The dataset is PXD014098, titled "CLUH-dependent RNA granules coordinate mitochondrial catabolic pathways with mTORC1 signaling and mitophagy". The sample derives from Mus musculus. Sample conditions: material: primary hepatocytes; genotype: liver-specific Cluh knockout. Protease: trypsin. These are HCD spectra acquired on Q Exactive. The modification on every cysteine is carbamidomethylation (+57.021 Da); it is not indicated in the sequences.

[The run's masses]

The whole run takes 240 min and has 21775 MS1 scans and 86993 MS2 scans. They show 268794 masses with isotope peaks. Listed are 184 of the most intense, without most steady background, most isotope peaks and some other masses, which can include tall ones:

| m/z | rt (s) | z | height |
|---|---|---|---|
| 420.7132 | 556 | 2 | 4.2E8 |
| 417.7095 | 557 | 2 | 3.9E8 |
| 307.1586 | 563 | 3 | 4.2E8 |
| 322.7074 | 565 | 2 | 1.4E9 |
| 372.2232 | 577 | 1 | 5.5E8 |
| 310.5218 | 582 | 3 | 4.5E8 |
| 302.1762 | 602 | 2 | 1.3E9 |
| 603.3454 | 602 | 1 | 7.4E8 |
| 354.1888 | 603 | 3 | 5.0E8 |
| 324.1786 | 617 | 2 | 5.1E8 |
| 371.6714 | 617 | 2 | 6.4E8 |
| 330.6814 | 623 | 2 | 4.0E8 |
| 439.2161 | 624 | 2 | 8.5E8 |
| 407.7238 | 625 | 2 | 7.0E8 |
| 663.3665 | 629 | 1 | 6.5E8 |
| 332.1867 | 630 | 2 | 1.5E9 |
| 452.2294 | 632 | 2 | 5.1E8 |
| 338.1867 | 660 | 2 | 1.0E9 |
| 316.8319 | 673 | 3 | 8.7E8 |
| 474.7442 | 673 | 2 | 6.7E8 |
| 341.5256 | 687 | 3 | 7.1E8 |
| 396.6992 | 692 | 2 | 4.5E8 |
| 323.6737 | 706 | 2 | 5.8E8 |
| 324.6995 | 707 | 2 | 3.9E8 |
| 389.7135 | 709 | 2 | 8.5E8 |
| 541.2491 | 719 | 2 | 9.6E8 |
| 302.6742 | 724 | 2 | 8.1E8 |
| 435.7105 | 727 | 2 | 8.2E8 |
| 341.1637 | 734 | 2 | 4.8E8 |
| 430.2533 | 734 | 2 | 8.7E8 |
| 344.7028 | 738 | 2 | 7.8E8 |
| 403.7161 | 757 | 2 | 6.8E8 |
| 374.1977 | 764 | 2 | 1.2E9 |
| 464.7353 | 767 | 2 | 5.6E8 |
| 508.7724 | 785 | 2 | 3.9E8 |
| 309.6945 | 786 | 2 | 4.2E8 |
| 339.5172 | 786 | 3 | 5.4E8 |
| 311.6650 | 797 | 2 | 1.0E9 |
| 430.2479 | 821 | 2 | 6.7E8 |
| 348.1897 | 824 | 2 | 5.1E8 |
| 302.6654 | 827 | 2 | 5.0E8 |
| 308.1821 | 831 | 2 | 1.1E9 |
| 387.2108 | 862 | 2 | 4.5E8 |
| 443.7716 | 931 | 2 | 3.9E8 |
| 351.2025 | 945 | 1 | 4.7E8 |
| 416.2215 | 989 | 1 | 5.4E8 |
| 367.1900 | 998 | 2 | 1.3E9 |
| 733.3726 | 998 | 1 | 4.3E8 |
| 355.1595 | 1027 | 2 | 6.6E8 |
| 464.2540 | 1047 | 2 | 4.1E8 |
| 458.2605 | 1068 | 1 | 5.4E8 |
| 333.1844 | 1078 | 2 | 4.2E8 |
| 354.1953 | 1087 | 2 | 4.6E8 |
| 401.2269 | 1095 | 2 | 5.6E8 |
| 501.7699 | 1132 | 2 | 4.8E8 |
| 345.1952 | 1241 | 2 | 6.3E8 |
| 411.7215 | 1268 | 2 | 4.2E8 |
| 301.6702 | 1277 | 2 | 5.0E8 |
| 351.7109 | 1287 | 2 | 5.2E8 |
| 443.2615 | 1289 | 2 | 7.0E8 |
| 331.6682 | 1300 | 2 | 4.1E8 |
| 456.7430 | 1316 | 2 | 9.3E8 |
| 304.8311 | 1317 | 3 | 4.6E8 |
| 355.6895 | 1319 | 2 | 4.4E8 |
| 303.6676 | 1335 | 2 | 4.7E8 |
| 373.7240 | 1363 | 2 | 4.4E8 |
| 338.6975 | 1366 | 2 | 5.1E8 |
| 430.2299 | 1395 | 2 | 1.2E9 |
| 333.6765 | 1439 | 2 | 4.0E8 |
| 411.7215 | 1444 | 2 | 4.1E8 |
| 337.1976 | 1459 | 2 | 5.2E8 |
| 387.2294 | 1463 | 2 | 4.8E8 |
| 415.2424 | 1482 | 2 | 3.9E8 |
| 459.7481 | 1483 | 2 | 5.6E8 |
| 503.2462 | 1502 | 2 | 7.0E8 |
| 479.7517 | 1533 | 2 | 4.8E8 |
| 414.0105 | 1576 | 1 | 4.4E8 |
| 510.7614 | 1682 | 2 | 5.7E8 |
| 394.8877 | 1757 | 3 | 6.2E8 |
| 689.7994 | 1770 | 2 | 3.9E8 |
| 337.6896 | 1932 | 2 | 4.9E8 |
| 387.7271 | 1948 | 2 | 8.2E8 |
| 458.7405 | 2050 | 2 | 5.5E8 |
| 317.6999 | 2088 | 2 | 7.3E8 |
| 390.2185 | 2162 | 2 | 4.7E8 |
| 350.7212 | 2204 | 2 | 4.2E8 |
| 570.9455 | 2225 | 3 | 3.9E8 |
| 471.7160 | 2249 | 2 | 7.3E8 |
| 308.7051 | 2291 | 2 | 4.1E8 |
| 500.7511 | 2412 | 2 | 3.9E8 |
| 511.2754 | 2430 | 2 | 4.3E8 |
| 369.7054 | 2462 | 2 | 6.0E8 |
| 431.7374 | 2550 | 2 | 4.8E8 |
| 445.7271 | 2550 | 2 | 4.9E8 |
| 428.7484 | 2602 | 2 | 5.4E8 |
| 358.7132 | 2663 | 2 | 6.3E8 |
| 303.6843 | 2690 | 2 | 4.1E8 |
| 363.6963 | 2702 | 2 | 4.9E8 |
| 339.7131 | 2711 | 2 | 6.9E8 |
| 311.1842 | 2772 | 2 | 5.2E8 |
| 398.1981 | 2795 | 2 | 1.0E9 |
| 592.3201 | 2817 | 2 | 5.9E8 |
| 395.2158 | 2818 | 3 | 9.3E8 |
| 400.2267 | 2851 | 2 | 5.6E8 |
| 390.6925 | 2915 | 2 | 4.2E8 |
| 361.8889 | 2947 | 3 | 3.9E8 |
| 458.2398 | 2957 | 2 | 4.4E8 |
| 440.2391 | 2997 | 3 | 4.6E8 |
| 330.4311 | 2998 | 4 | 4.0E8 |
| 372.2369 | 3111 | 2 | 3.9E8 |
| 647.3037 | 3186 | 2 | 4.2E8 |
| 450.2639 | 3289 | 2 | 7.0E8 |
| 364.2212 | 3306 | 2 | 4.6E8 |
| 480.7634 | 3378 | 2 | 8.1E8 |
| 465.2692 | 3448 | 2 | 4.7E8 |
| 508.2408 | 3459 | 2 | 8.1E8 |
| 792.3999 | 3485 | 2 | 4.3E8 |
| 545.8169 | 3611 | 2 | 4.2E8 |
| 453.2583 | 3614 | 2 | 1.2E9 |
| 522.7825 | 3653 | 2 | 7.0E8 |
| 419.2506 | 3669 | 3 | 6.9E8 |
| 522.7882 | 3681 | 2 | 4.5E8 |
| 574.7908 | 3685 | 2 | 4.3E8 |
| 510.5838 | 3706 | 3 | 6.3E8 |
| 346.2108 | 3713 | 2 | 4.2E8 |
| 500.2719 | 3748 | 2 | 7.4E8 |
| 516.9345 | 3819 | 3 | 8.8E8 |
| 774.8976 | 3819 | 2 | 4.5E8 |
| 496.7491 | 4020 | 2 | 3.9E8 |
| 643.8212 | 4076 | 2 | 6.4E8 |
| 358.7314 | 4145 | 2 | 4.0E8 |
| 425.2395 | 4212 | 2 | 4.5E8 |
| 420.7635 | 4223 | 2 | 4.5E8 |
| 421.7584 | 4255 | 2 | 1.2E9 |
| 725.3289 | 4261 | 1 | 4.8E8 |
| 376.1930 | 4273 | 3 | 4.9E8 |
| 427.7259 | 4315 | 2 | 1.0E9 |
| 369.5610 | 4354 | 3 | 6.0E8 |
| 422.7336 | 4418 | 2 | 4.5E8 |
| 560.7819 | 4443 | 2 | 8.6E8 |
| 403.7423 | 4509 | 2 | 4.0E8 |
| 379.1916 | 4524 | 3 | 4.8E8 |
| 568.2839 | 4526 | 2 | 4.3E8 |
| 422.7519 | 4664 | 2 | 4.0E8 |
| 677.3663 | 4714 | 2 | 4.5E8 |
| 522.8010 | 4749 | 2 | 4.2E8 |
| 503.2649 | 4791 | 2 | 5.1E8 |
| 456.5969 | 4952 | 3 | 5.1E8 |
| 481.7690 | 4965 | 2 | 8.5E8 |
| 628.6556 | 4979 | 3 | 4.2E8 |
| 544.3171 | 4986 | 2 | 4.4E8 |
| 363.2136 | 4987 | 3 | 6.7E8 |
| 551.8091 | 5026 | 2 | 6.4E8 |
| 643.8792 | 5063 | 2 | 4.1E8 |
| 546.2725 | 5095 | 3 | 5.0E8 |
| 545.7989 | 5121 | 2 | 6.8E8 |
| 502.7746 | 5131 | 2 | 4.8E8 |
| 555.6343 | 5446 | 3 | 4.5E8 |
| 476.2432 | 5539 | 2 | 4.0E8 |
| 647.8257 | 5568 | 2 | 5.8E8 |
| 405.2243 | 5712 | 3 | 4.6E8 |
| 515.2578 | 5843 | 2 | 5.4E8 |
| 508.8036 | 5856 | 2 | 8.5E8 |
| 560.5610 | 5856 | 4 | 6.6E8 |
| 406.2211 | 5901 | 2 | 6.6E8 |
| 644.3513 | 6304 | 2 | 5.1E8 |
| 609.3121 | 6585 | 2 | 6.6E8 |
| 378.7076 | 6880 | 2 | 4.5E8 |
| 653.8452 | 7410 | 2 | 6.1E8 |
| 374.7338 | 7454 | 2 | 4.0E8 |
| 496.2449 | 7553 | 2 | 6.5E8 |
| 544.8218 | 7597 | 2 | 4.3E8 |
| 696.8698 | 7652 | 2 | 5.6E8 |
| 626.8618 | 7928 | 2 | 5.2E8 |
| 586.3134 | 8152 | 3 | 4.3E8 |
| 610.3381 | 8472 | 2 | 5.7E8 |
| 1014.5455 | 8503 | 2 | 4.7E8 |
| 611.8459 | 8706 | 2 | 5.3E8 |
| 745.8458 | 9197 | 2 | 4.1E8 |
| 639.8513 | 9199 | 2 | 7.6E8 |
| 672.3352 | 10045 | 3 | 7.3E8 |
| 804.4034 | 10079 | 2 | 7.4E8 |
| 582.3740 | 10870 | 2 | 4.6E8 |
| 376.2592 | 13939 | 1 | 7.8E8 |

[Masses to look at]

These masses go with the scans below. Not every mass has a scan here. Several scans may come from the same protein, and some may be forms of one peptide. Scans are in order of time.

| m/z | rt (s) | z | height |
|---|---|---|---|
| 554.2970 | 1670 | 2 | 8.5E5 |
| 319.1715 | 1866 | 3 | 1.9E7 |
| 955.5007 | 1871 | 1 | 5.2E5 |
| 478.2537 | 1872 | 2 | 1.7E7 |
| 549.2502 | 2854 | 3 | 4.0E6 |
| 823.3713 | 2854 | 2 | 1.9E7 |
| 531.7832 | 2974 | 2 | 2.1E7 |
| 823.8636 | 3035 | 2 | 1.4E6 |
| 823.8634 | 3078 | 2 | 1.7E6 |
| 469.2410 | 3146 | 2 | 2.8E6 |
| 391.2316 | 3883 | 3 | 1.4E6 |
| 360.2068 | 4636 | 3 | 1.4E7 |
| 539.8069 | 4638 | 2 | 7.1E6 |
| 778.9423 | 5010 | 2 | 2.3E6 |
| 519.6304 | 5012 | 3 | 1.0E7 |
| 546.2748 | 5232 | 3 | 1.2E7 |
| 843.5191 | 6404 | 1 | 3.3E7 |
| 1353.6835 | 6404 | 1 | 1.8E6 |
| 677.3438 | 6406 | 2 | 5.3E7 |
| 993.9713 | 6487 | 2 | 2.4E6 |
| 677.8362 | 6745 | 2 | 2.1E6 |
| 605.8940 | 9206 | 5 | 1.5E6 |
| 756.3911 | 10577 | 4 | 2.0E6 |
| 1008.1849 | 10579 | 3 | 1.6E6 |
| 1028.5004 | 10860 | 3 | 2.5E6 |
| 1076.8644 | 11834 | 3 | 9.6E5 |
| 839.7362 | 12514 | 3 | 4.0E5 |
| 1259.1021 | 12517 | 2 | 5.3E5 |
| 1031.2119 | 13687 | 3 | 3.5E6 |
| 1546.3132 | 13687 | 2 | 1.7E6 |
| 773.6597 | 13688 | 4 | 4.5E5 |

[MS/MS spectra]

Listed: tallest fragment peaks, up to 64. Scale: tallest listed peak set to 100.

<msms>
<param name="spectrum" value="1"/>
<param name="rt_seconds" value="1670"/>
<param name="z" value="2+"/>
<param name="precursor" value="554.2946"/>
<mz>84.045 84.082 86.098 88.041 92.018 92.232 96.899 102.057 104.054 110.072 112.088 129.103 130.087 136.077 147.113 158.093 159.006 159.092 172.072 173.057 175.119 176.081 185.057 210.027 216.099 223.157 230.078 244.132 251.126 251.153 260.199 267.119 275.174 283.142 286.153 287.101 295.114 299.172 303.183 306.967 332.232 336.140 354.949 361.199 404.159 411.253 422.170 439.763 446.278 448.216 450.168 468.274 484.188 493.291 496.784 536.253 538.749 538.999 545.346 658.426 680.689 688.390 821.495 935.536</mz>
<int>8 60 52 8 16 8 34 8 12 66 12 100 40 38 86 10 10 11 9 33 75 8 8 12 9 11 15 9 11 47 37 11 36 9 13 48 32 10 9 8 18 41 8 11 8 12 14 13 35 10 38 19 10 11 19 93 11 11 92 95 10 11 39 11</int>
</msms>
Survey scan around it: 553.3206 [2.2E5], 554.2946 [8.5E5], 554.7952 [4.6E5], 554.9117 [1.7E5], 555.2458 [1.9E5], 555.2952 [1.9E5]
Best candidate: DGGGYIVNGKK (confidence 99%)
Protein: Acyl-CoA dehydrogenase family member 11 (Acad11, Q80XL6)
Fragment assignments: Imm-K-NH3 at 84.082 | Imm-L/I at 86.098 | a1 at 88.041 | y1-H2O at 129.103 | y1-NH3 at 130.087 | Imm-Y at 136.077 | y1 at 147.113 | int. NG at 172.072 | b2 at 173.057 | b3 at 230.078 | b4 at 287.101 | y3 at 332.232 | y7^2 at 411.253 | a5 at 422.170 | y8^2 at 439.763 | y4 at 446.278 | b5 at 450.168 | y9^2 at 468.274 | y10^2 at 496.784 | y5 at 545.346 | y6 at 658.426 | y7 at 821.495 | y9 at 935.536

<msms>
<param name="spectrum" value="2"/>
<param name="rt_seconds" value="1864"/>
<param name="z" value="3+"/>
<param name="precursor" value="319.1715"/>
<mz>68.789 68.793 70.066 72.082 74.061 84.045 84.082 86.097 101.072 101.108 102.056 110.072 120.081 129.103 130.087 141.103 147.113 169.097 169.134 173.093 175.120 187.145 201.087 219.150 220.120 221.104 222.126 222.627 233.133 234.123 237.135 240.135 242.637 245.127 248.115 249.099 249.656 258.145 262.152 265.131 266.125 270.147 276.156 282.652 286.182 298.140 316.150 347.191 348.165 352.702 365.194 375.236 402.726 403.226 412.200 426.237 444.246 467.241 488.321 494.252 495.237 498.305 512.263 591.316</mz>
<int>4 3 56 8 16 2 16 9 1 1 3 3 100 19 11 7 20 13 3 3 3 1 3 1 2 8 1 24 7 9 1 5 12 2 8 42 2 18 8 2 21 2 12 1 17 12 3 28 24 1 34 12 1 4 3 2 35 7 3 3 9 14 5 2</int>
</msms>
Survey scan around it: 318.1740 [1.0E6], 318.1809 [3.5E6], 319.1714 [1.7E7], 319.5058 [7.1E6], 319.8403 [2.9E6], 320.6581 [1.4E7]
Best candidate: QHVFPAEK (confidence 99%)
Protein: Acyl-CoA dehydrogenase family member 11 (Acad11, Q80XL6)
Fragment assignments: Imm-P at 70.066 | Imm-V at 72.082 | y1^2 at 74.061 | Imm-E-H2O at 84.045 | Imm-K-NH3 at 84.082 | a1 at 101.072 | Imm-K at 101.108 | Imm-E at 102.056 | Imm-H at 110.072 | Imm-F at 120.081 | y1-H2O at 129.103 | y1-NH3 at 130.087 | int. PA-CO at 141.103 | y1 at 147.113 | int. PA at 169.097 | int. AE-CO at 173.093 | int. AE at 201.087 | y4^2 at 222.627 | int. HV at 237.135 | int. FP at 245.127 | b2-H2O at 248.115 | b2-NH3 at 249.099 | y2-H2O at 258.145 | b2 at 266.125 | y2 at 276.156 | int. PAE at 298.140 | y3 at 347.191 | b3-NH3 at 348.165 | b3 at 365.194 | y4-H2O at 426.237 | y4 at 444.246 | b4-H2O at 494.252 | b4-NH3 at 495.237 | b4 at 512.263 | y5 at 591.316

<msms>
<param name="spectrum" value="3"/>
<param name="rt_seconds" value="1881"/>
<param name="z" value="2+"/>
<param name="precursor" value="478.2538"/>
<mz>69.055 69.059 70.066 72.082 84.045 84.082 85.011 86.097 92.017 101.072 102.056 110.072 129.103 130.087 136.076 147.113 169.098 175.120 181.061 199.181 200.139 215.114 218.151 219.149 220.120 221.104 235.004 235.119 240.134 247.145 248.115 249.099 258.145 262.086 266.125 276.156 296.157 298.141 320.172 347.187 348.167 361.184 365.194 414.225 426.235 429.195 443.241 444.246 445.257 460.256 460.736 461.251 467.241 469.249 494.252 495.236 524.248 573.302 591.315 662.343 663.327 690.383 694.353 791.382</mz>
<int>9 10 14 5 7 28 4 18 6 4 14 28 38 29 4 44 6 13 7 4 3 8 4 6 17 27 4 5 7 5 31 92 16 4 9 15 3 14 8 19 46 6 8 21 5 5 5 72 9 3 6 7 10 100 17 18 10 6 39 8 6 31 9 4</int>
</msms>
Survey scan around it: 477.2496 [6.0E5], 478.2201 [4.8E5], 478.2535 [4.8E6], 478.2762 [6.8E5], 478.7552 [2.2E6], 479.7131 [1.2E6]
Same neutral mass as scan 2, at another charge and at about the same time. The peaks in common include that scan's b2, b3, y1, y2, y4 and y5.
Best candidate: QHVFPAEK (confidence 99%)
Protein: Acyl-CoA dehydrogenase family member 11 (Acad11, Q80XL6)
Fragment assignments: Imm-P at 70.066 | Imm-V at 72.082 | Imm-E-H2O at 84.045 | Imm-K-NH3 at 84.082 | a1 at 101.072 | Imm-E at 102.056 | Imm-H at 110.072 | y1-H2O at 129.103 | y1-NH3 at 130.087 | y1 at 147.113 | int. PA at 169.098 | int. VF-CO at 219.149 | int. VF at 247.145 | b2-H2O at 248.115 | b2-NH3 at 249.099 | y2-H2O at 258.145 | b2 at 266.125 | y2 at 276.156 | y5^2 at 296.157 | int. PAE at 298.141 | b3-NH3 at 348.167 | b3 at 365.194 | y7^2 at 414.225 | y4-H2O at 426.235 | y4 at 444.246 | p-H2O^2 at 469.249 | b4-H2O at 494.252 | b4-NH3 at 495.236 | y5-H2O at 573.302 | y5 at 591.315 | b6-H2O at 662.343 | b6-NH3 at 663.327 | y6 at 690.383 | b7-H2O at 791.382

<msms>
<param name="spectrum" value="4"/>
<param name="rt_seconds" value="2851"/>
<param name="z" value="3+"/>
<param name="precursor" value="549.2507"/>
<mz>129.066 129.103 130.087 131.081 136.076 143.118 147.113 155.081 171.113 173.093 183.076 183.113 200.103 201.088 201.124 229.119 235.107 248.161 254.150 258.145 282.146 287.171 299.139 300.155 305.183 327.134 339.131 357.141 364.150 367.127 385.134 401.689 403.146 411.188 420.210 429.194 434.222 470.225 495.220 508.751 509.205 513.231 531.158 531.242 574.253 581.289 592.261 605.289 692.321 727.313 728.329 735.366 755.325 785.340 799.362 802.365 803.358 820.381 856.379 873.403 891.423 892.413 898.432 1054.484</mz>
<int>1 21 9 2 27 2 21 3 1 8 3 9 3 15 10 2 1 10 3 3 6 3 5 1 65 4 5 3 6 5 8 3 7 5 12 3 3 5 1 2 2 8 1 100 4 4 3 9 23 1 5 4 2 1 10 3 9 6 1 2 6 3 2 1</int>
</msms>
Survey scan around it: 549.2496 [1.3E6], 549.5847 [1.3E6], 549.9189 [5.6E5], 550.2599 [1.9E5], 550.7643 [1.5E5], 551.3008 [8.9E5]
Best candidate: EVAEYYAQSGNSAEK (confidence 99%)
Protein: Acyl-CoA dehydrogenase family member 11 (Acad11, Q80XL6)
Fragment assignments: y1-H2O at 129.103 | y1-NH3 at 130.087 | Imm-Y at 136.076 | int. VA-CO at 143.118 | y1 at 147.113 | int. VA at 171.113 | int. AE-CO at 173.093 | int. AE-H2O at 183.076 | int. AQ at 200.103 | int. AE at 201.088 | a2 at 201.124 | b2 at 229.119 | int. YA at 235.107 | y2-H2O at 258.145 | b3-H2O at 282.146 | int. YY-CO at 299.139 | b3 at 300.155 | int. YY at 327.134 | int. AEY at 364.150 | y8-H2O^2 at 401.689 | b4-H2O at 411.188 | b4 at 429.194 | y4 at 434.222 | y5-NH3 at 531.242 | b5-H2O at 574.253 | b5 at 592.261 | y6 at 605.289 | y7 at 692.321 | b6 at 755.325 | y8-H2O at 802.365 | y8-NH3 at 803.358 | y8 at 820.381 | y9-H2O at 873.403 | y9 at 891.423 | y10 at 1054.484

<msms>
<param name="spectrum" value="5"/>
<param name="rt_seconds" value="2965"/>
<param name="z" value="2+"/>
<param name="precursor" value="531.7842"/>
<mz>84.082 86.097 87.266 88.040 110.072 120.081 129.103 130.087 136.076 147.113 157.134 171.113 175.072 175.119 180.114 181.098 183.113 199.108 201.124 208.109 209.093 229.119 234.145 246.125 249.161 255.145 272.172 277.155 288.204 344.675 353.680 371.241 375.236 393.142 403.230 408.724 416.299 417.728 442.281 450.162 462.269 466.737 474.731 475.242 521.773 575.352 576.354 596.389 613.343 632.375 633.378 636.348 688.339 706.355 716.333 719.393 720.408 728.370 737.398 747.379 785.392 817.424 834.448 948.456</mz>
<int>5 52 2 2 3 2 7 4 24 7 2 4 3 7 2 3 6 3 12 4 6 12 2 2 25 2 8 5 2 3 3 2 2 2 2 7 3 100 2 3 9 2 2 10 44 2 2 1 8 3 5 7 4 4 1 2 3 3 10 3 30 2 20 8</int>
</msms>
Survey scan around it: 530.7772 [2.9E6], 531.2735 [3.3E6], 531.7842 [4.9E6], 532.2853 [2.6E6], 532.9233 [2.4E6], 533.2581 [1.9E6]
Best candidate: no confident match

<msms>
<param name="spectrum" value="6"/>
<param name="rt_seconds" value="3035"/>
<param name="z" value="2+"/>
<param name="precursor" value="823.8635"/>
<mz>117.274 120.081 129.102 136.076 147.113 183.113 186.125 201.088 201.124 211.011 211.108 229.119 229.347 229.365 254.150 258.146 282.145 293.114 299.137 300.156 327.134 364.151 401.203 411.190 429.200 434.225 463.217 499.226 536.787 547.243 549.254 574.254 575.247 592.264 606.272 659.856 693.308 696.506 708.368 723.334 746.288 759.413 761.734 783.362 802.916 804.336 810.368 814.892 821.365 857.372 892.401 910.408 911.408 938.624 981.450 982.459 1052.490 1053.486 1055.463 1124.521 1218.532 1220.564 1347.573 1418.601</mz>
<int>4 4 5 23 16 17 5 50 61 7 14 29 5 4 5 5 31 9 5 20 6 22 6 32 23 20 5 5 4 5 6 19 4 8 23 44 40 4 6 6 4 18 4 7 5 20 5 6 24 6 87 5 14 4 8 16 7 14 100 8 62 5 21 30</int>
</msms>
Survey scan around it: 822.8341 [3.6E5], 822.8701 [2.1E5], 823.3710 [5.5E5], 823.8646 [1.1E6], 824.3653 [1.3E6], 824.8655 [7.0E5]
Compared with scan 4, this peptide measures about 0.98 Da heavier. Shared peaks include that scan's b2, b3, b4, b5, y1 and y4. Shifted by that mass: scan 4's y6 to 606.272, y7 to 693.308, y8 to 821.365, y9 to 892.401, y10 to 1055.463.
Best candidate: EVAEYYAQSGN(+0.98)SAEK (confidence 99%)
Protein: Acyl-CoA dehydrogenase family member 11 (Acad11, Q80XL6)
Fragment assignments: y1-H2O at 129.102 | Imm-Y at 136.076 | y1 at 147.113 | int. AE at 201.088 | a2 at 201.124 | b2-H2O at 211.108 | b2 at 229.119 | y2-H2O at 258.146 | b3-H2O at 282.145 | int. EY at 293.114 | int. YY-CO at 299.137 | b3 at 300.156 | int. YY at 327.134 | int. AEY at 364.151 | a4 at 401.203 | y8^2 at 411.190 | b4 at 429.200 | y4 at 434.225 | int. VAEY at 463.217 | y5 at 549.254 | b5-H2O at 574.254 | b5 at 592.264 | y6 at 606.272 | y7 at 693.308 | y8-NH3 at 804.336 | y8 at 821.365 | y9 at 892.401 | y10 at 1055.463 | y11 at 1218.532 | y12 at 1347.573 | y13 at 1418.601

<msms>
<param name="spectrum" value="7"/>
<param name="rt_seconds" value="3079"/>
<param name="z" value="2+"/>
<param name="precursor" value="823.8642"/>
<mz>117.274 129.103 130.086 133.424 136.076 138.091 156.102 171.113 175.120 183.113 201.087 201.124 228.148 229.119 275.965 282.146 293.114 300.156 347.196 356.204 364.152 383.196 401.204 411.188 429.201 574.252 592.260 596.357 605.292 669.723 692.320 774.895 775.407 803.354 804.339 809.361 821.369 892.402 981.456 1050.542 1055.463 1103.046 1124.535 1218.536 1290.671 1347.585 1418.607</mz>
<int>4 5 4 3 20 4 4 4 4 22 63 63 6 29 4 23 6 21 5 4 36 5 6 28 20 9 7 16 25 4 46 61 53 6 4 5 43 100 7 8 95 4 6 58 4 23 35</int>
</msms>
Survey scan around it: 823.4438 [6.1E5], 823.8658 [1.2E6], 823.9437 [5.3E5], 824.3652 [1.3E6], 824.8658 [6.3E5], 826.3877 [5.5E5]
The same precursor as scan 6. A modification may sit on another residue here, which would move the fragments between the two sites. Shared peaks include scan 6's b5, y8, y8^2, y9, y10, y11, y12 and y13.
Best candidate: EVAEYYAQ(+0.98)SGNSAEK (confidence 99%)
Protein: Acyl-CoA dehydrogenase family member 11 (Acad11, Q80XL6)
Fragment assignments: y1-H2O at 129.103 | y1-NH3 at 130.086 | Imm-Y at 136.076 | int. VA at 171.113 | int. AE at 201.087 | a2 at 201.124 | b2 at 229.119 | b3-H2O at 282.146 | int. EY at 293.114 | b3 at 300.156 | y3 at 347.196 | int. AEY at 364.152 | a4 at 401.204 | y8^2 at 411.188 | b4 at 429.201 | b5-H2O at 574.252 | b5 at 592.260 | y6 at 605.292 | y7 at 692.320 | y8-H2O at 803.354 | y8-NH3 at 804.339 | y8 at 821.369 | y9 at 892.402 | y10 at 1055.463 | y11 at 1218.536 | y12 at 1347.585 | y13 at 1418.607

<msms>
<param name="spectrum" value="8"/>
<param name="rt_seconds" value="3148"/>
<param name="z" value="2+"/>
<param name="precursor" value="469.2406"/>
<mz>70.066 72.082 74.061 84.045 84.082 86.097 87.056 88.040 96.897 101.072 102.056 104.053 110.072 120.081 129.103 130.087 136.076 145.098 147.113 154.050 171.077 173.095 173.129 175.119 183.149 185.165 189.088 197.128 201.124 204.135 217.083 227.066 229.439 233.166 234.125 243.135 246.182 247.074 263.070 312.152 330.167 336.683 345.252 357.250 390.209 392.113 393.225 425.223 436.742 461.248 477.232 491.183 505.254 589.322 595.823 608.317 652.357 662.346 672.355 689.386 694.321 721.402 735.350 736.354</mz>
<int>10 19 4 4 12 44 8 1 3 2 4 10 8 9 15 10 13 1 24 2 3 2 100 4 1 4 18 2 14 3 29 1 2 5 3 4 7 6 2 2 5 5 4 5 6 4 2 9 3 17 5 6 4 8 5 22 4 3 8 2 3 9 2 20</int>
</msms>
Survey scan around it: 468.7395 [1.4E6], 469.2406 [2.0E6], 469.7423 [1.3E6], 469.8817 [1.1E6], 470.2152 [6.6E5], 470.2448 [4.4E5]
Best candidate: SQ(+0.98)LFAQSR (confidence 98%)
Protein: Acyl-CoA dehydrogenase family member 11 (Acad11, Q80XL6)
Fragment assignments: Imm-Q-NH3 at 84.045 | Imm-L/I at 86.097 | Imm-Q at 101.072 | Imm-F at 120.081 | y1 at 175.119 | a2 at 189.088 | b2 at 217.083 | b3-H2O at 312.152 | b3 at 330.167 | y3 at 390.209 | y4 at 461.248 | b4 at 477.232 | y5 at 608.317 | y6 at 721.402

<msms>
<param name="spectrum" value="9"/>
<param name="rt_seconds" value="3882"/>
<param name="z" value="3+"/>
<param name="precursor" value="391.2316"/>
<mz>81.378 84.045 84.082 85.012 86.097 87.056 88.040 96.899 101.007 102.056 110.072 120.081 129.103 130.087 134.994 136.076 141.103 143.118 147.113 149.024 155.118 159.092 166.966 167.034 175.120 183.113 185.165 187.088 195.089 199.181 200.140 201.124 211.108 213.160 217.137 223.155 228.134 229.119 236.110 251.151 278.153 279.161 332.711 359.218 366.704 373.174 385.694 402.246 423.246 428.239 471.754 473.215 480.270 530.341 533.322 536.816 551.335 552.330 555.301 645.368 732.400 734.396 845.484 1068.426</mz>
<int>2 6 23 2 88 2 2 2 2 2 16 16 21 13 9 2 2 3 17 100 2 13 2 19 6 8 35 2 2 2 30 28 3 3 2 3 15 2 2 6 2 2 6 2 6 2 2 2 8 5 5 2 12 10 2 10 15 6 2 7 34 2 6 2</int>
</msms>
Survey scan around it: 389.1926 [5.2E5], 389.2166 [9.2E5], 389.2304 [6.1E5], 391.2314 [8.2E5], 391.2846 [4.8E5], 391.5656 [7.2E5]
Best candidate: VINLSDNRLK (confidence 50%); else VLNLSDNRLK (confidence 50%)
Protein: Erbin (Erbin, Q80TH2) (or a close relative)
Fragment assignments (first sequence): Imm-K-NH3 at 84.082 | Imm-L/I at 86.097 | Imm-N at 87.056 | Imm-D at 88.040 | y1-H2O at 129.103 | y1-NH3 at 130.087 | y1 at 147.113 | int. LS-H2O at 183.113 | a2 at 185.165 | y3-NH3^2 at 200.140 | int. LS at 201.124 | b2 at 213.160 | int. IN at 228.134 | y6^2 at 366.704 | y7^2 at 423.246 | y8-NH3^2 at 471.754 | y8^2 at 480.270 | y4 at 530.341 | y5 at 645.368 | y6 at 732.400 | y7 at 845.484

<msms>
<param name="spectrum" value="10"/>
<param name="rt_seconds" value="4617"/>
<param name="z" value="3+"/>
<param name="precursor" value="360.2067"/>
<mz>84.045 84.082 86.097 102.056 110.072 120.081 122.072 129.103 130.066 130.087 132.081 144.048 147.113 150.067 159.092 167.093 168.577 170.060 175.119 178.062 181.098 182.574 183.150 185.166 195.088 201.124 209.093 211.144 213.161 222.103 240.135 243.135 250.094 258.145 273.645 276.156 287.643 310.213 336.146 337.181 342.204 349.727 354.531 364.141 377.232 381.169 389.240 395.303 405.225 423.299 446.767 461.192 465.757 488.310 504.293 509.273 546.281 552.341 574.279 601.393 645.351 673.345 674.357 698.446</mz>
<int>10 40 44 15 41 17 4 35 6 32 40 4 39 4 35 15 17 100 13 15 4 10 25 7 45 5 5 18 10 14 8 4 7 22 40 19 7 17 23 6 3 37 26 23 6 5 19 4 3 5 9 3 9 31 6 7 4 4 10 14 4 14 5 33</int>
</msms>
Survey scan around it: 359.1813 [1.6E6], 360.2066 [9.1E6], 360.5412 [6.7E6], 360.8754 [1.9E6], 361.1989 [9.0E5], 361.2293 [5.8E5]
Best candidate: WGHPLVIEK (confidence 99%)
Protein: Acyl-CoA dehydrogenase family member 11 (Acad11, Q80XL6)
Fragment assignments: Imm-E-H2O at 84.045 | Imm-K-NH3 at 84.082 | Imm-L/I at 86.097 | Imm-E at 102.056 | Imm-H at 110.072 | y1-H2O at 129.103 | y1-NH3 at 130.087 | y1 at 147.113 | Imm-W at 159.092 | y2-H2O at 258.145 | y2 at 276.156 | int. PLV at 310.213 | int. VIE at 342.204 | y6^2 at 349.727 | p-NH3^3 at 354.531 | b3 at 381.169 | y3 at 389.240 | int. GHPL at 405.225 | int. PLVI at 423.299 | y8^2 at 446.767 | y4 at 488.310 | int. PLVIE at 552.341 | y5 at 601.393 | y6 at 698.446

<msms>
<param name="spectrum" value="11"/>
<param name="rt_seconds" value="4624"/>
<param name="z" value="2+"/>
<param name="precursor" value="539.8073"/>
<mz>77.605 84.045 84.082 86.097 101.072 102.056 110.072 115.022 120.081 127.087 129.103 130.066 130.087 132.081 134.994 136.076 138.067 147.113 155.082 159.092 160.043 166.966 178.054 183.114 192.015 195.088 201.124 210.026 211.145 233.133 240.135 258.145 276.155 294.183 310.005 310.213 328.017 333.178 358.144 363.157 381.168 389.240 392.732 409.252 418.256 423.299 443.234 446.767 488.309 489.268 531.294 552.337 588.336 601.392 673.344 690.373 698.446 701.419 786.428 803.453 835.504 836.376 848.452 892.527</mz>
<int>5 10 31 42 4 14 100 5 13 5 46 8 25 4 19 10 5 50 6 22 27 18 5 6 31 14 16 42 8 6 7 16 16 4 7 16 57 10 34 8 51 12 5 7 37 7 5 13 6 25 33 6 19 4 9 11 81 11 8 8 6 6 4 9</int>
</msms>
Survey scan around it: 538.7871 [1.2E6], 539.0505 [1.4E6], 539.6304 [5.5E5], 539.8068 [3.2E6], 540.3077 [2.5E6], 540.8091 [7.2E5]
Same neutral mass as scan 10, in a different charge state and at about the same time. Recurring here: that scan's b3, y1, y2, y3, y4, y5, y6 and y8^2.
Best candidate: WGHPLVIEK (confidence 99%)
Protein: Acyl-CoA dehydrogenase family member 11 (Acad11, Q80XL6)
Fragment assignments: Imm-E-H2O at 84.045 | Imm-K-NH3 at 84.082 | Imm-L/I at 86.097 | Imm-E at 102.056 | Imm-H at 110.072 | y1-H2O at 129.103 | y1-NH3 at 130.087 | y1 at 147.113 | Imm-W at 159.092 | int. GH at 195.088 | int. PL at 211.145 | y2-H2O at 258.145 | y2 at 276.155 | int. PLV at 310.213 | b3-H2O at 363.157 | b3 at 381.168 | y3 at 389.240 | y7-H2O^2 at 409.252 | y7^2 at 418.256 | int. PLVI at 423.299 | y8^2 at 446.767 | y4 at 488.309 | p-NH3^2 at 531.294 | int. PLVIE at 552.337 | y5 at 601.392 | b6 at 690.373 | y6 at 698.446 | b7 at 803.453 | y7 at 835.504 | y8 at 892.527

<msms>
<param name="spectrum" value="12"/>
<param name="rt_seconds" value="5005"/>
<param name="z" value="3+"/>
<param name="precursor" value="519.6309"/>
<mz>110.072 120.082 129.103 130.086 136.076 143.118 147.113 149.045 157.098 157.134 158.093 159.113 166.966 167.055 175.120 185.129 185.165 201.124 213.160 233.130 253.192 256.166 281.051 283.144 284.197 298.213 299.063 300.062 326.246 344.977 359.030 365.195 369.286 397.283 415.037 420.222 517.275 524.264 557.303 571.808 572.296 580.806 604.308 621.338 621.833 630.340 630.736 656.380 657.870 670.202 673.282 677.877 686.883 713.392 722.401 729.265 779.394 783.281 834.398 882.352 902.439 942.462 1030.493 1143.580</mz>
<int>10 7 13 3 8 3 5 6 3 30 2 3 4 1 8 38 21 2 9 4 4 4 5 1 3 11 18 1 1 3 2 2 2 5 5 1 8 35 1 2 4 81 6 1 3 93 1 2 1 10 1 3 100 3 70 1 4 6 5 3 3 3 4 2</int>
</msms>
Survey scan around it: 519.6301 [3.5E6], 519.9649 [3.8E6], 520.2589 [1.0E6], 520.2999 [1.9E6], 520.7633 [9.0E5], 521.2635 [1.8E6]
Best candidate: IAIVLGRTESPSASR (confidence 99%)
Protein: Acyl-CoA dehydrogenase family member 11 (Acad11, Q80XL6)
Fragment assignments: a2 at 157.134 | y1-NH3 at 158.093 | y1 at 175.120 | b2 at 185.129 | int. IV-CO at 185.165 | int. IV at 213.160 | int. AIV at 284.197 | b3 at 298.213 | int. IVL at 326.246 | a4 at 369.286 | b4 at 397.283 | y4 at 420.222 | y5 at 517.275 | y10^2 at 524.264 | y11-NH3^2 at 572.296 | y11^2 at 580.806 | y6 at 604.308 | y12-H2O^2 at 621.338 | y12-NH3^2 at 621.833 | y12^2 at 630.340 | y13-H2O^2 at 677.877 | y13^2 at 686.883 | y14-H2O^2 at 713.392 | y14^2 at 722.401 | y8 at 834.398 | y10-NH3 at 1030.493 | y11-NH3 at 1143.580

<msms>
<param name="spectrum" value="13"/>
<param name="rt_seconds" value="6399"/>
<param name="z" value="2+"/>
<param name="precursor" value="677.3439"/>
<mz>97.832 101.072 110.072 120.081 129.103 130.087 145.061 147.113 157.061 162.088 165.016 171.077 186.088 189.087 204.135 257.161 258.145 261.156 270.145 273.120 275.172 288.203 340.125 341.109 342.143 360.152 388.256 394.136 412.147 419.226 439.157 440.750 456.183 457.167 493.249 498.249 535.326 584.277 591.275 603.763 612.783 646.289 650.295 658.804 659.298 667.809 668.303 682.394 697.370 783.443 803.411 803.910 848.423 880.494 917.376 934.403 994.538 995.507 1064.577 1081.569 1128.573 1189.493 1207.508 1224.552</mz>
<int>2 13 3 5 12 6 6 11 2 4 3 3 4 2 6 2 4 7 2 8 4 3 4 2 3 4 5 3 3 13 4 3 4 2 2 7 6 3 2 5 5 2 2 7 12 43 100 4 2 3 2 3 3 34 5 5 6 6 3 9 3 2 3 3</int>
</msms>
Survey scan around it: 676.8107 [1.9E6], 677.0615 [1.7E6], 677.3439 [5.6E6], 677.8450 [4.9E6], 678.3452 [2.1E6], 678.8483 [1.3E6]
Best candidate: SGQSNPTFFLQK (confidence 99%)
Protein: Acyl-CoA dehydrogenase family member 11 (Acad11, Q80XL6)
Fragment assignments: Imm-Q at 101.072 | Imm-F at 120.081 | y1-H2O at 129.103 | y1-NH3 at 130.087 | b2 at 145.061 | y1 at 147.113 | y2-H2O at 257.161 | y2-NH3 at 258.145 | b3 at 273.120 | y2 at 275.172 | b4-H2O at 342.143 | b4 at 360.152 | y3 at 388.256 | y7^2 at 440.750 | b5-H2O at 456.183 | b5-NH3 at 457.167 | int. PTFF at 493.249 | y4 at 535.326 | y5 at 682.394 | y6 at 783.443 | y7 at 880.494 | y8 at 994.538 | y9 at 1081.569

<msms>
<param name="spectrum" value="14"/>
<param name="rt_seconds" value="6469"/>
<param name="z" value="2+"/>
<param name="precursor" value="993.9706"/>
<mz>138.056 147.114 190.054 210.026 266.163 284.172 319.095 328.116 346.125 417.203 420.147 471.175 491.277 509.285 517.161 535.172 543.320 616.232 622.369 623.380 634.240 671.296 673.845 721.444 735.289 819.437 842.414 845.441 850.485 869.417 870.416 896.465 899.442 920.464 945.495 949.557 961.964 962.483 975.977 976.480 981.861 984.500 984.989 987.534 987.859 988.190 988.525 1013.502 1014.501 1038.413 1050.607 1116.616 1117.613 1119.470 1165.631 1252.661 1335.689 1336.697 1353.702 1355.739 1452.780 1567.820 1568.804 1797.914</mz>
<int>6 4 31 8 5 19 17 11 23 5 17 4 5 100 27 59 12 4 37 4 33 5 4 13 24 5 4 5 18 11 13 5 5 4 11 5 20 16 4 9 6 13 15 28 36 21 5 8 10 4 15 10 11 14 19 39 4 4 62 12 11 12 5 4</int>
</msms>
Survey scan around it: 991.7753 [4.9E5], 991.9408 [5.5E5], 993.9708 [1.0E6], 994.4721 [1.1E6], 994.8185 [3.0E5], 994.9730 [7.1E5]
Best candidate: (+42.01)-M(+15.99)ETDVTSDTVEVLPQHK (confidence 99%)
Protein: Acyl-CoA dehydrogenase family member 11 (Acad11, Q80XL6)
Fragment assignments: y1 at 147.114 | b1 at 190.054 | y2-H2O at 266.163 | y2 at 284.172 | b2 at 319.095 | int. ETD-H2O at 328.116 | int. ETD at 346.125 | int. TDVT at 417.203 | b3 at 420.147 | b4-CH4SO at 471.175 | y4-H2O at 491.277 | y4 at 509.285 | b4-H2O at 517.161 | b4 at 535.172 | b5-H2O at 616.232 | y5 at 622.369 | b5 at 634.240 | b6-CH4SO at 671.296 | y6 at 721.444 | b6 at 735.289 | y7 at 850.485 | y16^2 at 899.442 | y8 at 949.557 | p-H2O^2 at 984.989 | b9 at 1038.413 | y9 at 1050.607 | b10-H2O at 1119.470 | y10 at 1165.631 | y11 at 1252.661 | y12-H2O at 1335.689 | y12-NH3 at 1336.697 | y12 at 1353.702 | y13 at 1452.780 | y14 at 1567.820 | y16 at 1797.914

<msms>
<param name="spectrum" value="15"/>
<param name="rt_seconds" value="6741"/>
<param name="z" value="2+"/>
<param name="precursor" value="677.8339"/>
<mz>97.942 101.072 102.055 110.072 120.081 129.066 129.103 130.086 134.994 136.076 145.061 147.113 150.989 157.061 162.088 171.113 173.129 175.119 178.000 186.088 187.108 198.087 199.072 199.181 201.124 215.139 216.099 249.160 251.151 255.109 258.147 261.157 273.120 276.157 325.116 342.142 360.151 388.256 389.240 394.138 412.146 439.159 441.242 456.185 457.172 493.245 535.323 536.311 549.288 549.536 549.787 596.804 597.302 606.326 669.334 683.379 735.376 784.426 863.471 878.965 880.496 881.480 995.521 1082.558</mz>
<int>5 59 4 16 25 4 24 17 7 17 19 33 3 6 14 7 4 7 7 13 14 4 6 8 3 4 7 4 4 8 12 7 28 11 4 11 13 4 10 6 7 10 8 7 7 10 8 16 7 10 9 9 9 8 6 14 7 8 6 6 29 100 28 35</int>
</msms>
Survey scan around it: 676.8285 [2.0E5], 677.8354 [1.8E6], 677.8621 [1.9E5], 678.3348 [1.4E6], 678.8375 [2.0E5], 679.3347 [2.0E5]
Relative to scan 13, this peptide measures about 0.98 Da heavier. Shared peaks include scan 13's b2, b3, b4 and y1. Shifted by that mass: scan 13's y2 to 276.157, y3 to 389.240, y4 to 536.311, y5 to 683.379, y6 to 784.426.
Best candidate: SGQSNPTFFLQ(+0.98)K (confidence 99%)
Protein: Acyl-CoA dehydrogenase family member 11 (Acad11, Q80XL6)
Fragment assignments: Imm-Q at 101.072 | Imm-F at 120.081 | y1-H2O at 129.103 | y1-NH3 at 130.086 | b2 at 145.061 | y1 at 147.113 | int. GQ at 186.088 | int. QS-H2O at 198.087 | int. QS at 216.099 | b3-H2O at 255.109 | y2-H2O at 258.147 | b3 at 273.120 | y2 at 276.157 | b4-H2O at 342.142 | b4 at 360.151 | y3 at 389.240 | y7^2 at 441.242 | b5-H2O at 456.185 | b5-NH3 at 457.172 | int. PTFF at 493.245 | y4 at 536.311 | y10-H2O^2 at 596.804 | y10-NH3^2 at 597.302 | int. PTFFL at 606.326 | y5 at 683.379 | int. PTFFLQ(+0.98) at 735.376 | y6 at 784.426 | y7-H2O at 863.471 | y7 at 881.480 | y8 at 995.521 | y9 at 1082.558

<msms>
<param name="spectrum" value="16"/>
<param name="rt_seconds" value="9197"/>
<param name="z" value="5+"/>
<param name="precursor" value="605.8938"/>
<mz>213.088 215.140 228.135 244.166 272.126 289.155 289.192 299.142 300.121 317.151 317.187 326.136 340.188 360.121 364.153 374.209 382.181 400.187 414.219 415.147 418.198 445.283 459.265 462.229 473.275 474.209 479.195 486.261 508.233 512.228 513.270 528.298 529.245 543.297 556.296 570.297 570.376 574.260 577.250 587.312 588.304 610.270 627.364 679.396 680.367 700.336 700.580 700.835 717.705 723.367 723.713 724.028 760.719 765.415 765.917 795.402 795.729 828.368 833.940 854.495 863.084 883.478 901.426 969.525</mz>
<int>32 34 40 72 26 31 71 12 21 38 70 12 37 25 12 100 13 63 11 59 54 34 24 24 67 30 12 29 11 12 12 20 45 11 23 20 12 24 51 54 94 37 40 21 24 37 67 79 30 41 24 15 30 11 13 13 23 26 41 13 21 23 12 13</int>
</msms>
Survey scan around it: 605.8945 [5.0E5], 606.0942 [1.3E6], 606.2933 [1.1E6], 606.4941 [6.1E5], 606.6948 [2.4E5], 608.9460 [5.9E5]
Best candidate: NLPDSDSEECLVHGDFKLDNIVFHPK (confidence 99%)
Protein: Acyl-CoA dehydrogenase family member 11 (Acad11, Q80XL6)
Fragment assignments: b2 at 228.135 | y2 at 244.166 | y4 at 528.298 | y14^3 at 556.296 | y5 at 627.364 | y11^2 at 679.396 | y17^3 at 680.367 | y18^3 at 723.367 | y13^2 at 765.415 | y13^2 iso1 at 765.917 | y20^3 at 795.402 | y14^2 at 833.940 | y7 at 854.495 | y15^2 at 883.478 | y8 at 969.525

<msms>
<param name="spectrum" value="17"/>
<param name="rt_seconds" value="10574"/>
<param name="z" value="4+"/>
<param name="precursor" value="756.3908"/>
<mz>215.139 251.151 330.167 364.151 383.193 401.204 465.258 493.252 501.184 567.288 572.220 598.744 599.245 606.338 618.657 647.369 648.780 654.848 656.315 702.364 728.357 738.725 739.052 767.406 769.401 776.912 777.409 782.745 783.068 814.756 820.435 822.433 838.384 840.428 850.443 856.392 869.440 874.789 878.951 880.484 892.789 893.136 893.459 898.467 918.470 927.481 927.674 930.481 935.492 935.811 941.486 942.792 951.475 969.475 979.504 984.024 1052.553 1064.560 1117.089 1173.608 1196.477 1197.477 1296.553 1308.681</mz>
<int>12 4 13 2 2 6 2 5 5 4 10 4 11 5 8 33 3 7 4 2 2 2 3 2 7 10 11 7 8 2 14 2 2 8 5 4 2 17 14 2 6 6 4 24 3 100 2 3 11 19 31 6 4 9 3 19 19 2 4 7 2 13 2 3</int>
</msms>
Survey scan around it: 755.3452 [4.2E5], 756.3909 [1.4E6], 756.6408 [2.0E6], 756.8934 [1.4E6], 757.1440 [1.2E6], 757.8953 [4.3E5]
Best candidate: SLEAYLNQHLPGFGSDSRAVLTVTQYR (confidence 99%)
Protein: Acyl-CoA dehydrogenase family member 11 (Acad11, Q80XL6)
Fragment assignments: int. LT at 215.139 | int. HL at 251.151 | b3 at 330.167 | int. EAY at 364.151 | b4-H2O at 383.193 | b4 at 401.204 | int. LNQH at 493.252 | y4 at 567.288 | y17^3 at 618.657 | y11^2 at 647.369 | y6 at 767.406 | y14^2 at 776.912 | y14^2 iso1 at 777.409 | y21^3 at 782.745 | y22^3 at 820.435 | y15^2 at 850.443 | y23^3 at 874.789 | y16^2 at 878.951 | y7 at 880.484 | y24^3 at 898.467 | y17-H2O^2 at 918.470 | y17^2 at 927.481 | y25^3 at 941.486 | y18^2 at 984.024 | y19^2 at 1052.553 | y21^2 at 1173.608

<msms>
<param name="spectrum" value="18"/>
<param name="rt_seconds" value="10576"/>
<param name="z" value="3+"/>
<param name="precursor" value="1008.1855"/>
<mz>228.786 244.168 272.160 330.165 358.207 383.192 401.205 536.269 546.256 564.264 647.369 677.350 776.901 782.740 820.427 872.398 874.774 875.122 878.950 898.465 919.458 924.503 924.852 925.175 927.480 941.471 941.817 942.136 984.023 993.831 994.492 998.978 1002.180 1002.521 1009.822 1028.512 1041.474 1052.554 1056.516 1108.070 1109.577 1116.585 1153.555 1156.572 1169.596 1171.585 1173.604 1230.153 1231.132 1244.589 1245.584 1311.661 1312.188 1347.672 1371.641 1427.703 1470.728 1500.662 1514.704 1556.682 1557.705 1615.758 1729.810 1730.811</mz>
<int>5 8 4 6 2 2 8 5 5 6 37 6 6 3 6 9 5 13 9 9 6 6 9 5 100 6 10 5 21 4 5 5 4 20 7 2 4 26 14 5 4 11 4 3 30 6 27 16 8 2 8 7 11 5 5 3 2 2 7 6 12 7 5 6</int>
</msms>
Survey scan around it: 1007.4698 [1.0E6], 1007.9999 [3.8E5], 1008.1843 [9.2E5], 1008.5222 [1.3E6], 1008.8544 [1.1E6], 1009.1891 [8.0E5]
The same neutral mass as scan 17, at another charge and at about the same time. Shared peaks include scan 17's y11^2, y14^2, y16^2, y17^2, y18^2, y19^2, y21^2 and y24^3.
Best candidate: SLEAYLNQHLPGFGSDSRAVLTVTQYR (confidence 90%)
Protein: Acyl-CoA dehydrogenase family member 11 (Acad11, Q80XL6)
Fragment assignments: b3 at 330.165 | b4-H2O at 383.192 | b4 at 401.205 | a5 at 536.269 | b5-H2O at 546.256 | b5 at 564.264 | y11^2 at 647.369 | b6 at 677.350 | y14^2 at 776.901 | y16^2 at 878.950 | y24^3 at 898.465 | b8 at 919.458 | y17^2 at 927.480 | y18^2 at 984.023 | p-H2O^3 at 1002.180 | p-NH3^3 at 1002.521 | a9 at 1028.512 | y19^2 at 1052.554 | b9 at 1056.516 | y20-NH3^2 at 1108.070 | y20^2 at 1116.585 | b10 at 1169.596 | y21^2 at 1173.604 | y22^2 at 1230.153 | y23^2 at 1311.661 | b13 at 1470.728 | b16 at 1729.810 | b16 iso1 at 1730.811

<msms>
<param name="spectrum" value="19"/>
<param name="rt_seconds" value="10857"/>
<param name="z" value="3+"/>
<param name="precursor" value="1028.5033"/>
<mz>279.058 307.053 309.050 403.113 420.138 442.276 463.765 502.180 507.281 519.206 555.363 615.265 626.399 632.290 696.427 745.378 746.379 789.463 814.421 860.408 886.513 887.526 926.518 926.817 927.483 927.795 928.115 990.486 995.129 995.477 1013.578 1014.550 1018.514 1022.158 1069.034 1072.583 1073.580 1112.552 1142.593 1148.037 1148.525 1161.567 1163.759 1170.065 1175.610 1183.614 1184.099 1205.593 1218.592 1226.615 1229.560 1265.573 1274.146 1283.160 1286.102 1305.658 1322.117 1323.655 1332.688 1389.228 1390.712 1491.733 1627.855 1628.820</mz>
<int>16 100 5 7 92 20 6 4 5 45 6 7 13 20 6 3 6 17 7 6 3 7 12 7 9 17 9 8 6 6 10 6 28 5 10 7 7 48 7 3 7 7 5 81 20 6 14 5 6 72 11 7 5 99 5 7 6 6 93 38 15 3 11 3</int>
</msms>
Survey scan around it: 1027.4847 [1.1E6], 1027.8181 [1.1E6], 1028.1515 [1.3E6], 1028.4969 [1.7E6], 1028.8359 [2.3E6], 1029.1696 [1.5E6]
Best candidate: not identified

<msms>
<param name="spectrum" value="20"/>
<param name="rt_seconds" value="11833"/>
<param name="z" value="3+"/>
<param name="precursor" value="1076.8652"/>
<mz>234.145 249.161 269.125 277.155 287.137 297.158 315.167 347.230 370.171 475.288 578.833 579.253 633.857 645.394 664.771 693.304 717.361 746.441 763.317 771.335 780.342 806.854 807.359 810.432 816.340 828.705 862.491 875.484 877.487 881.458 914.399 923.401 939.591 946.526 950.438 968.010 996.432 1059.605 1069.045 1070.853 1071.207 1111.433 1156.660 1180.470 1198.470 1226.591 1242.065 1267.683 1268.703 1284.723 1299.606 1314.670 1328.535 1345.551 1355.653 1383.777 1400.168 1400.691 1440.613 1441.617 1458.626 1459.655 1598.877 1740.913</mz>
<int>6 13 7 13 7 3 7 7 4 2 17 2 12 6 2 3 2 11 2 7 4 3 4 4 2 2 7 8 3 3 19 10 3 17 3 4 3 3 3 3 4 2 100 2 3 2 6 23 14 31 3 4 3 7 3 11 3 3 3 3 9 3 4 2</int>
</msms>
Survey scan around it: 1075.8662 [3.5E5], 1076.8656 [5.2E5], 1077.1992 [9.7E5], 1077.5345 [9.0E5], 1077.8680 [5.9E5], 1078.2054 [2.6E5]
Best candidate: YLMGNNSSEDSFLTANTVQPLAETGLQLSK (confidence 99%)
Protein: Acyl-CoA dehydrogenase family member 11 (Acad11, Q80XL6)
Fragment assignments: y2 at 234.145 | a2 at 249.161 | int. TAN-H2O at 269.125 | b2 at 277.155 | int. TAN at 287.137 | int. NTV-H2O at 297.158 | int. NTV at 315.167 | y3 at 347.230 | y4 at 475.288 | y11^2 at 578.833 | y12-H2O^2 at 633.857 | y6 at 645.394 | b6 at 693.304 | y7 at 746.441 | b7 at 780.342 | y8 at 875.484 | y9 at 946.526 | y10 at 1059.605 | p-H2O^3 at 1070.853 | b10 at 1111.433 | y11 at 1156.660 | b11-H2O at 1180.470 | b11 at 1198.470 | y12-NH3 at 1267.683 | y12 at 1284.723 | b12 at 1345.551 | y13 at 1383.777 | b13-H2O at 1440.613 | b13-H2O iso1 at 1441.617 | b13 at 1458.626 | y15 at 1598.877

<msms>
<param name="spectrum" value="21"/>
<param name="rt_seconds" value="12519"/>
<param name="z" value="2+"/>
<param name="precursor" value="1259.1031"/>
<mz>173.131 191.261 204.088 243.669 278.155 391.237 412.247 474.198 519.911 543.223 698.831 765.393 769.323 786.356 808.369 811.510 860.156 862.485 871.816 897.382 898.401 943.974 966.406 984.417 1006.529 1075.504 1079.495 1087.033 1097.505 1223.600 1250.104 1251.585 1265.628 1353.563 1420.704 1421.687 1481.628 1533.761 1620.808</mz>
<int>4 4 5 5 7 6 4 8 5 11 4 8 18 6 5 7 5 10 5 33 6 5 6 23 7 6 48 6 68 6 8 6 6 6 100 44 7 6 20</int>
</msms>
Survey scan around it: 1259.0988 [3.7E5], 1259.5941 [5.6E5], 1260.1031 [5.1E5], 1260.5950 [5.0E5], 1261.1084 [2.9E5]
Best candidate: (-17.03)-QYQASAHQSIPAMDQLSTWLMK (confidence 90%)
Protein: Acyl-CoA dehydrogenase family member 11 (Acad11, Q80XL6)
Fragment assignments: y2 at 278.155 | y3 at 391.237 | b4 at 474.198 | b5-H2O at 543.223 | b13^2 at 698.831 | y6 at 765.393 | b7 at 769.323 | b8 at 897.382 | b9-H2O at 966.406 | b9 at 984.417 | y8 at 1006.529 | b10-H2O at 1079.495 | b10 at 1097.505 | p-H2O^2 at 1250.104 | y12 at 1420.704 | y13 at 1533.761 | y14 at 1620.808

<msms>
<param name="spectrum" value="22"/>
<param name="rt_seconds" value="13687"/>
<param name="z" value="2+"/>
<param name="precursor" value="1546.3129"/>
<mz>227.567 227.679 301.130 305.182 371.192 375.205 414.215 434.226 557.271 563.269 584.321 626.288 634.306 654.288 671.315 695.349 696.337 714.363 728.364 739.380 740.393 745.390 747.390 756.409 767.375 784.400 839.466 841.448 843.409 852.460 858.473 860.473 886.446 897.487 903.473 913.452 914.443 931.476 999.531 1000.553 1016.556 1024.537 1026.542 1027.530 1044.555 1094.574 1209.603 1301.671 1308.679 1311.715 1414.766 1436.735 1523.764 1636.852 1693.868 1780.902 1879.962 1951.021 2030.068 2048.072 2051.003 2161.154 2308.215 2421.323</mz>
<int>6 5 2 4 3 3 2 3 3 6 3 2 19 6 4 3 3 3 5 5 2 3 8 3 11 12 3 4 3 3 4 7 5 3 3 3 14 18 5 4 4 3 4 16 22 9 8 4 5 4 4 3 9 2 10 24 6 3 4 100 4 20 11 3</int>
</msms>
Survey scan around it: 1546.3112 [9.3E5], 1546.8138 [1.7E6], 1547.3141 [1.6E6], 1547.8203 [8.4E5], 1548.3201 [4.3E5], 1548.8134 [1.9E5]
Best candidate: AEGLWNLFLPAVSGLSQVDYALIAEETGK (confidence 90%)
Protein: Acyl-CoA dehydrogenase family member 11 (Acad11, Q80XL6)
Fragment assignments: int. WN at 301.130 | y3 at 305.182 | b4 at 371.192 | int. NLF at 375.205 | int. LWN at 414.215 | y4 at 434.226 | b5 at 557.271 | y5 at 563.269 | y6 at 634.306 | b6-NH3 at 654.288 | b6 at 671.315 | y7 at 747.390 | a7 at 756.409 | b7-NH3 at 767.375 | b7 at 784.400 | y8 at 860.473 | a8 at 903.473 | b8-H2O at 913.452 | b8-NH3 at 914.443 | b8 at 931.476 | a9 at 1016.556 | y20^2 at 1024.537 | b9-H2O at 1026.542 | b9-NH3 at 1027.530 | b9 at 1044.555 | y10 at 1094.574 | y11 at 1209.603 | y12 at 1308.679 | b12 at 1311.715 | y13 at 1436.735 | y14 at 1523.764 | y15 at 1636.852 | y16 at 1693.868 | y17 at 1780.902 | y18 at 1879.962 | y19 at 1951.021 | y20-H2O at 2030.068 | y20 at 2048.072 | y21 at 2161.154 | y22 at 2308.215 | y23 at 2421.323

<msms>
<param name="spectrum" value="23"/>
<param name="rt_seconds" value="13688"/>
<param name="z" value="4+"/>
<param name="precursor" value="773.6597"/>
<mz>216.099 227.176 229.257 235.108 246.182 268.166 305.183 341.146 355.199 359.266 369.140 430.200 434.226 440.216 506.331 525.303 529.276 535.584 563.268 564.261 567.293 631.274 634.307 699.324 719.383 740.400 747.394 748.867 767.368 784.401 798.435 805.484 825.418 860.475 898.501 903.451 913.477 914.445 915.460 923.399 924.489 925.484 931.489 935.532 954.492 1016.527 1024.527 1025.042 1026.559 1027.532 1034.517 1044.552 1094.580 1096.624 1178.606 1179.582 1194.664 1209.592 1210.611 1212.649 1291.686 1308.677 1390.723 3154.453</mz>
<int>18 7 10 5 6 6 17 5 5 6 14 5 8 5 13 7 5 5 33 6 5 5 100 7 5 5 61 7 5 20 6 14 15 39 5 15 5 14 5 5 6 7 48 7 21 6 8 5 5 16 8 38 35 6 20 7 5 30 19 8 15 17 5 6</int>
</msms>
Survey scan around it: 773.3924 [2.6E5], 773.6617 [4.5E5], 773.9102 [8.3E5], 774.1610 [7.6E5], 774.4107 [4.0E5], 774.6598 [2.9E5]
Same neutral mass as scan 22, in a different charge state and at about the same time. Recurring here: scan 22's y5, y6, y7, y8, y10, y11, y12 and y20^2.
Best candidate: AEGLWNLFLPAVSGLSQVDYALIAEETGK (confidence 90%)
Protein: Acyl-CoA dehydrogenase family member 11 (Acad11, Q80XL6)
Fragment assignments: int. SQ at 216.099 | int. LI at 227.176 | int. YA at 235.108 | int. PAV at 268.166 | y3 at 305.183 | int. PAVS at 355.199 | y4 at 434.226 | int. PAVSGL at 525.303 | y5 at 563.268 | y6 at 634.307 | y7 at 747.394 | b7-NH3 at 767.368 | b7 at 784.401 | y8 at 860.475 | b8-NH3 at 914.445 | y18-H2O^2 at 931.489 | y20^2 at 1024.527 | b9-H2O at 1026.559 | b9-NH3 at 1027.532 | b9 at 1044.552 | y10 at 1094.580 | y11 at 1209.592 | b11 at 1212.649 | y12 at 1308.677

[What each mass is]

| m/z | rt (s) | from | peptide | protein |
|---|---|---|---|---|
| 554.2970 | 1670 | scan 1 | DGGGYIVNGKK | Acad11 |
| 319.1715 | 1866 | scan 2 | QHVFPAEK | Acad11 |
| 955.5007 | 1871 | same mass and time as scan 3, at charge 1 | QHVFPAEK | Acad11 |
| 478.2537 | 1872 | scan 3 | QHVFPAEK | Acad11 |
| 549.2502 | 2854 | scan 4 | EVAEYYAQSGNSAEK | Acad11 |
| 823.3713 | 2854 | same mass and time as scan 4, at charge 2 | EVAEYYAQSGNSAEK | Acad11 |
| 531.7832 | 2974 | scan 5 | unknown | - |
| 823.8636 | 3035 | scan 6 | EVAEYYAQSGN(+0.98)SAEK | Acad11 |
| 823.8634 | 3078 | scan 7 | EVAEYYAQ(+0.98)SGNSAEK | Acad11 |
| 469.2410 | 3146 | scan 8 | SQ(+0.98)LFAQSR | Acad11 |
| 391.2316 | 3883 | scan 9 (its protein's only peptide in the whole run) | VINLSDNRLK (I or L uncertain) | Erbin (or a close relative) (rests on one peptide) |
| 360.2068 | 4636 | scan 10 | WGHPLVIEK | Acad11 |
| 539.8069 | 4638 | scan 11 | WGHPLVIEK | Acad11 |
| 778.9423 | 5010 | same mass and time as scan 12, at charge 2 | IAIVLGRTESPSASR | Acad11 |
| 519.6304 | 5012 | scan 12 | IAIVLGRTESPSASR | Acad11 |
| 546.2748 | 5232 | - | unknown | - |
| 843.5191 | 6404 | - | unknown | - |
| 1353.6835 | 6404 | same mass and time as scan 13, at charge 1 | SGQSNPTFFLQK | Acad11 |
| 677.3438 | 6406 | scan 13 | SGQSNPTFFLQK | Acad11 |
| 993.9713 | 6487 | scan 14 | (+42.01)-M(+15.99)ETDVTSDTVEVLPQHK | Acad11 |
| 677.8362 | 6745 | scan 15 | SGQSNPTFFLQ(+0.98)K | Acad11 |
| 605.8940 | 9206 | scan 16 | NLPDSDSEECLVHGDFKLDNIVFHPK | Acad11 |
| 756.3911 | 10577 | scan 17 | SLEAYLNQHLPGFGSDSRAVLTVTQYR | Acad11 |
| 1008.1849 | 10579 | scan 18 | SLEAYLNQHLPGFGSDSRAVLTVTQYR | Acad11 |
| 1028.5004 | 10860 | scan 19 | unknown | - |
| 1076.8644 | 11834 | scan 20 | YLMGNNSSEDSFLTANTVQPLAETGLQLSK | Acad11 |
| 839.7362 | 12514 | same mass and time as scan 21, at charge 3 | (-17.03)-QYQASAHQSIPAMDQLSTWLMK | Acad11 |
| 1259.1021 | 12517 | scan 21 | (-17.03)-QYQASAHQSIPAMDQLSTWLMK | Acad11 |
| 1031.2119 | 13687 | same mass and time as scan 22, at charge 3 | AEGLWNLFLPAVSGLSQVDYALIAEETGK | Acad11 |
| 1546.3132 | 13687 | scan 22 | AEGLWNLFLPAVSGLSQVDYALIAEETGK | Acad11 |
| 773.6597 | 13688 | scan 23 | AEGLWNLFLPAVSGLSQVDYALIAEETGK | Acad11 |

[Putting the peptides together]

- Scans 1, 2, 3, 4, 6, 7, 8, 10, 11, 12, 13, 14, 15, 16, 17, 18, 20, 21, 22 and 23: 13 peptides of Acyl-CoA dehydrogenase family member 11 (Acad11, Q80XL6). These scans cover residues 1-17, 22-60, 184-231, 326-355, 369-376, 391-422, 429-457, 525-535 and 548-562 of its 779 residues.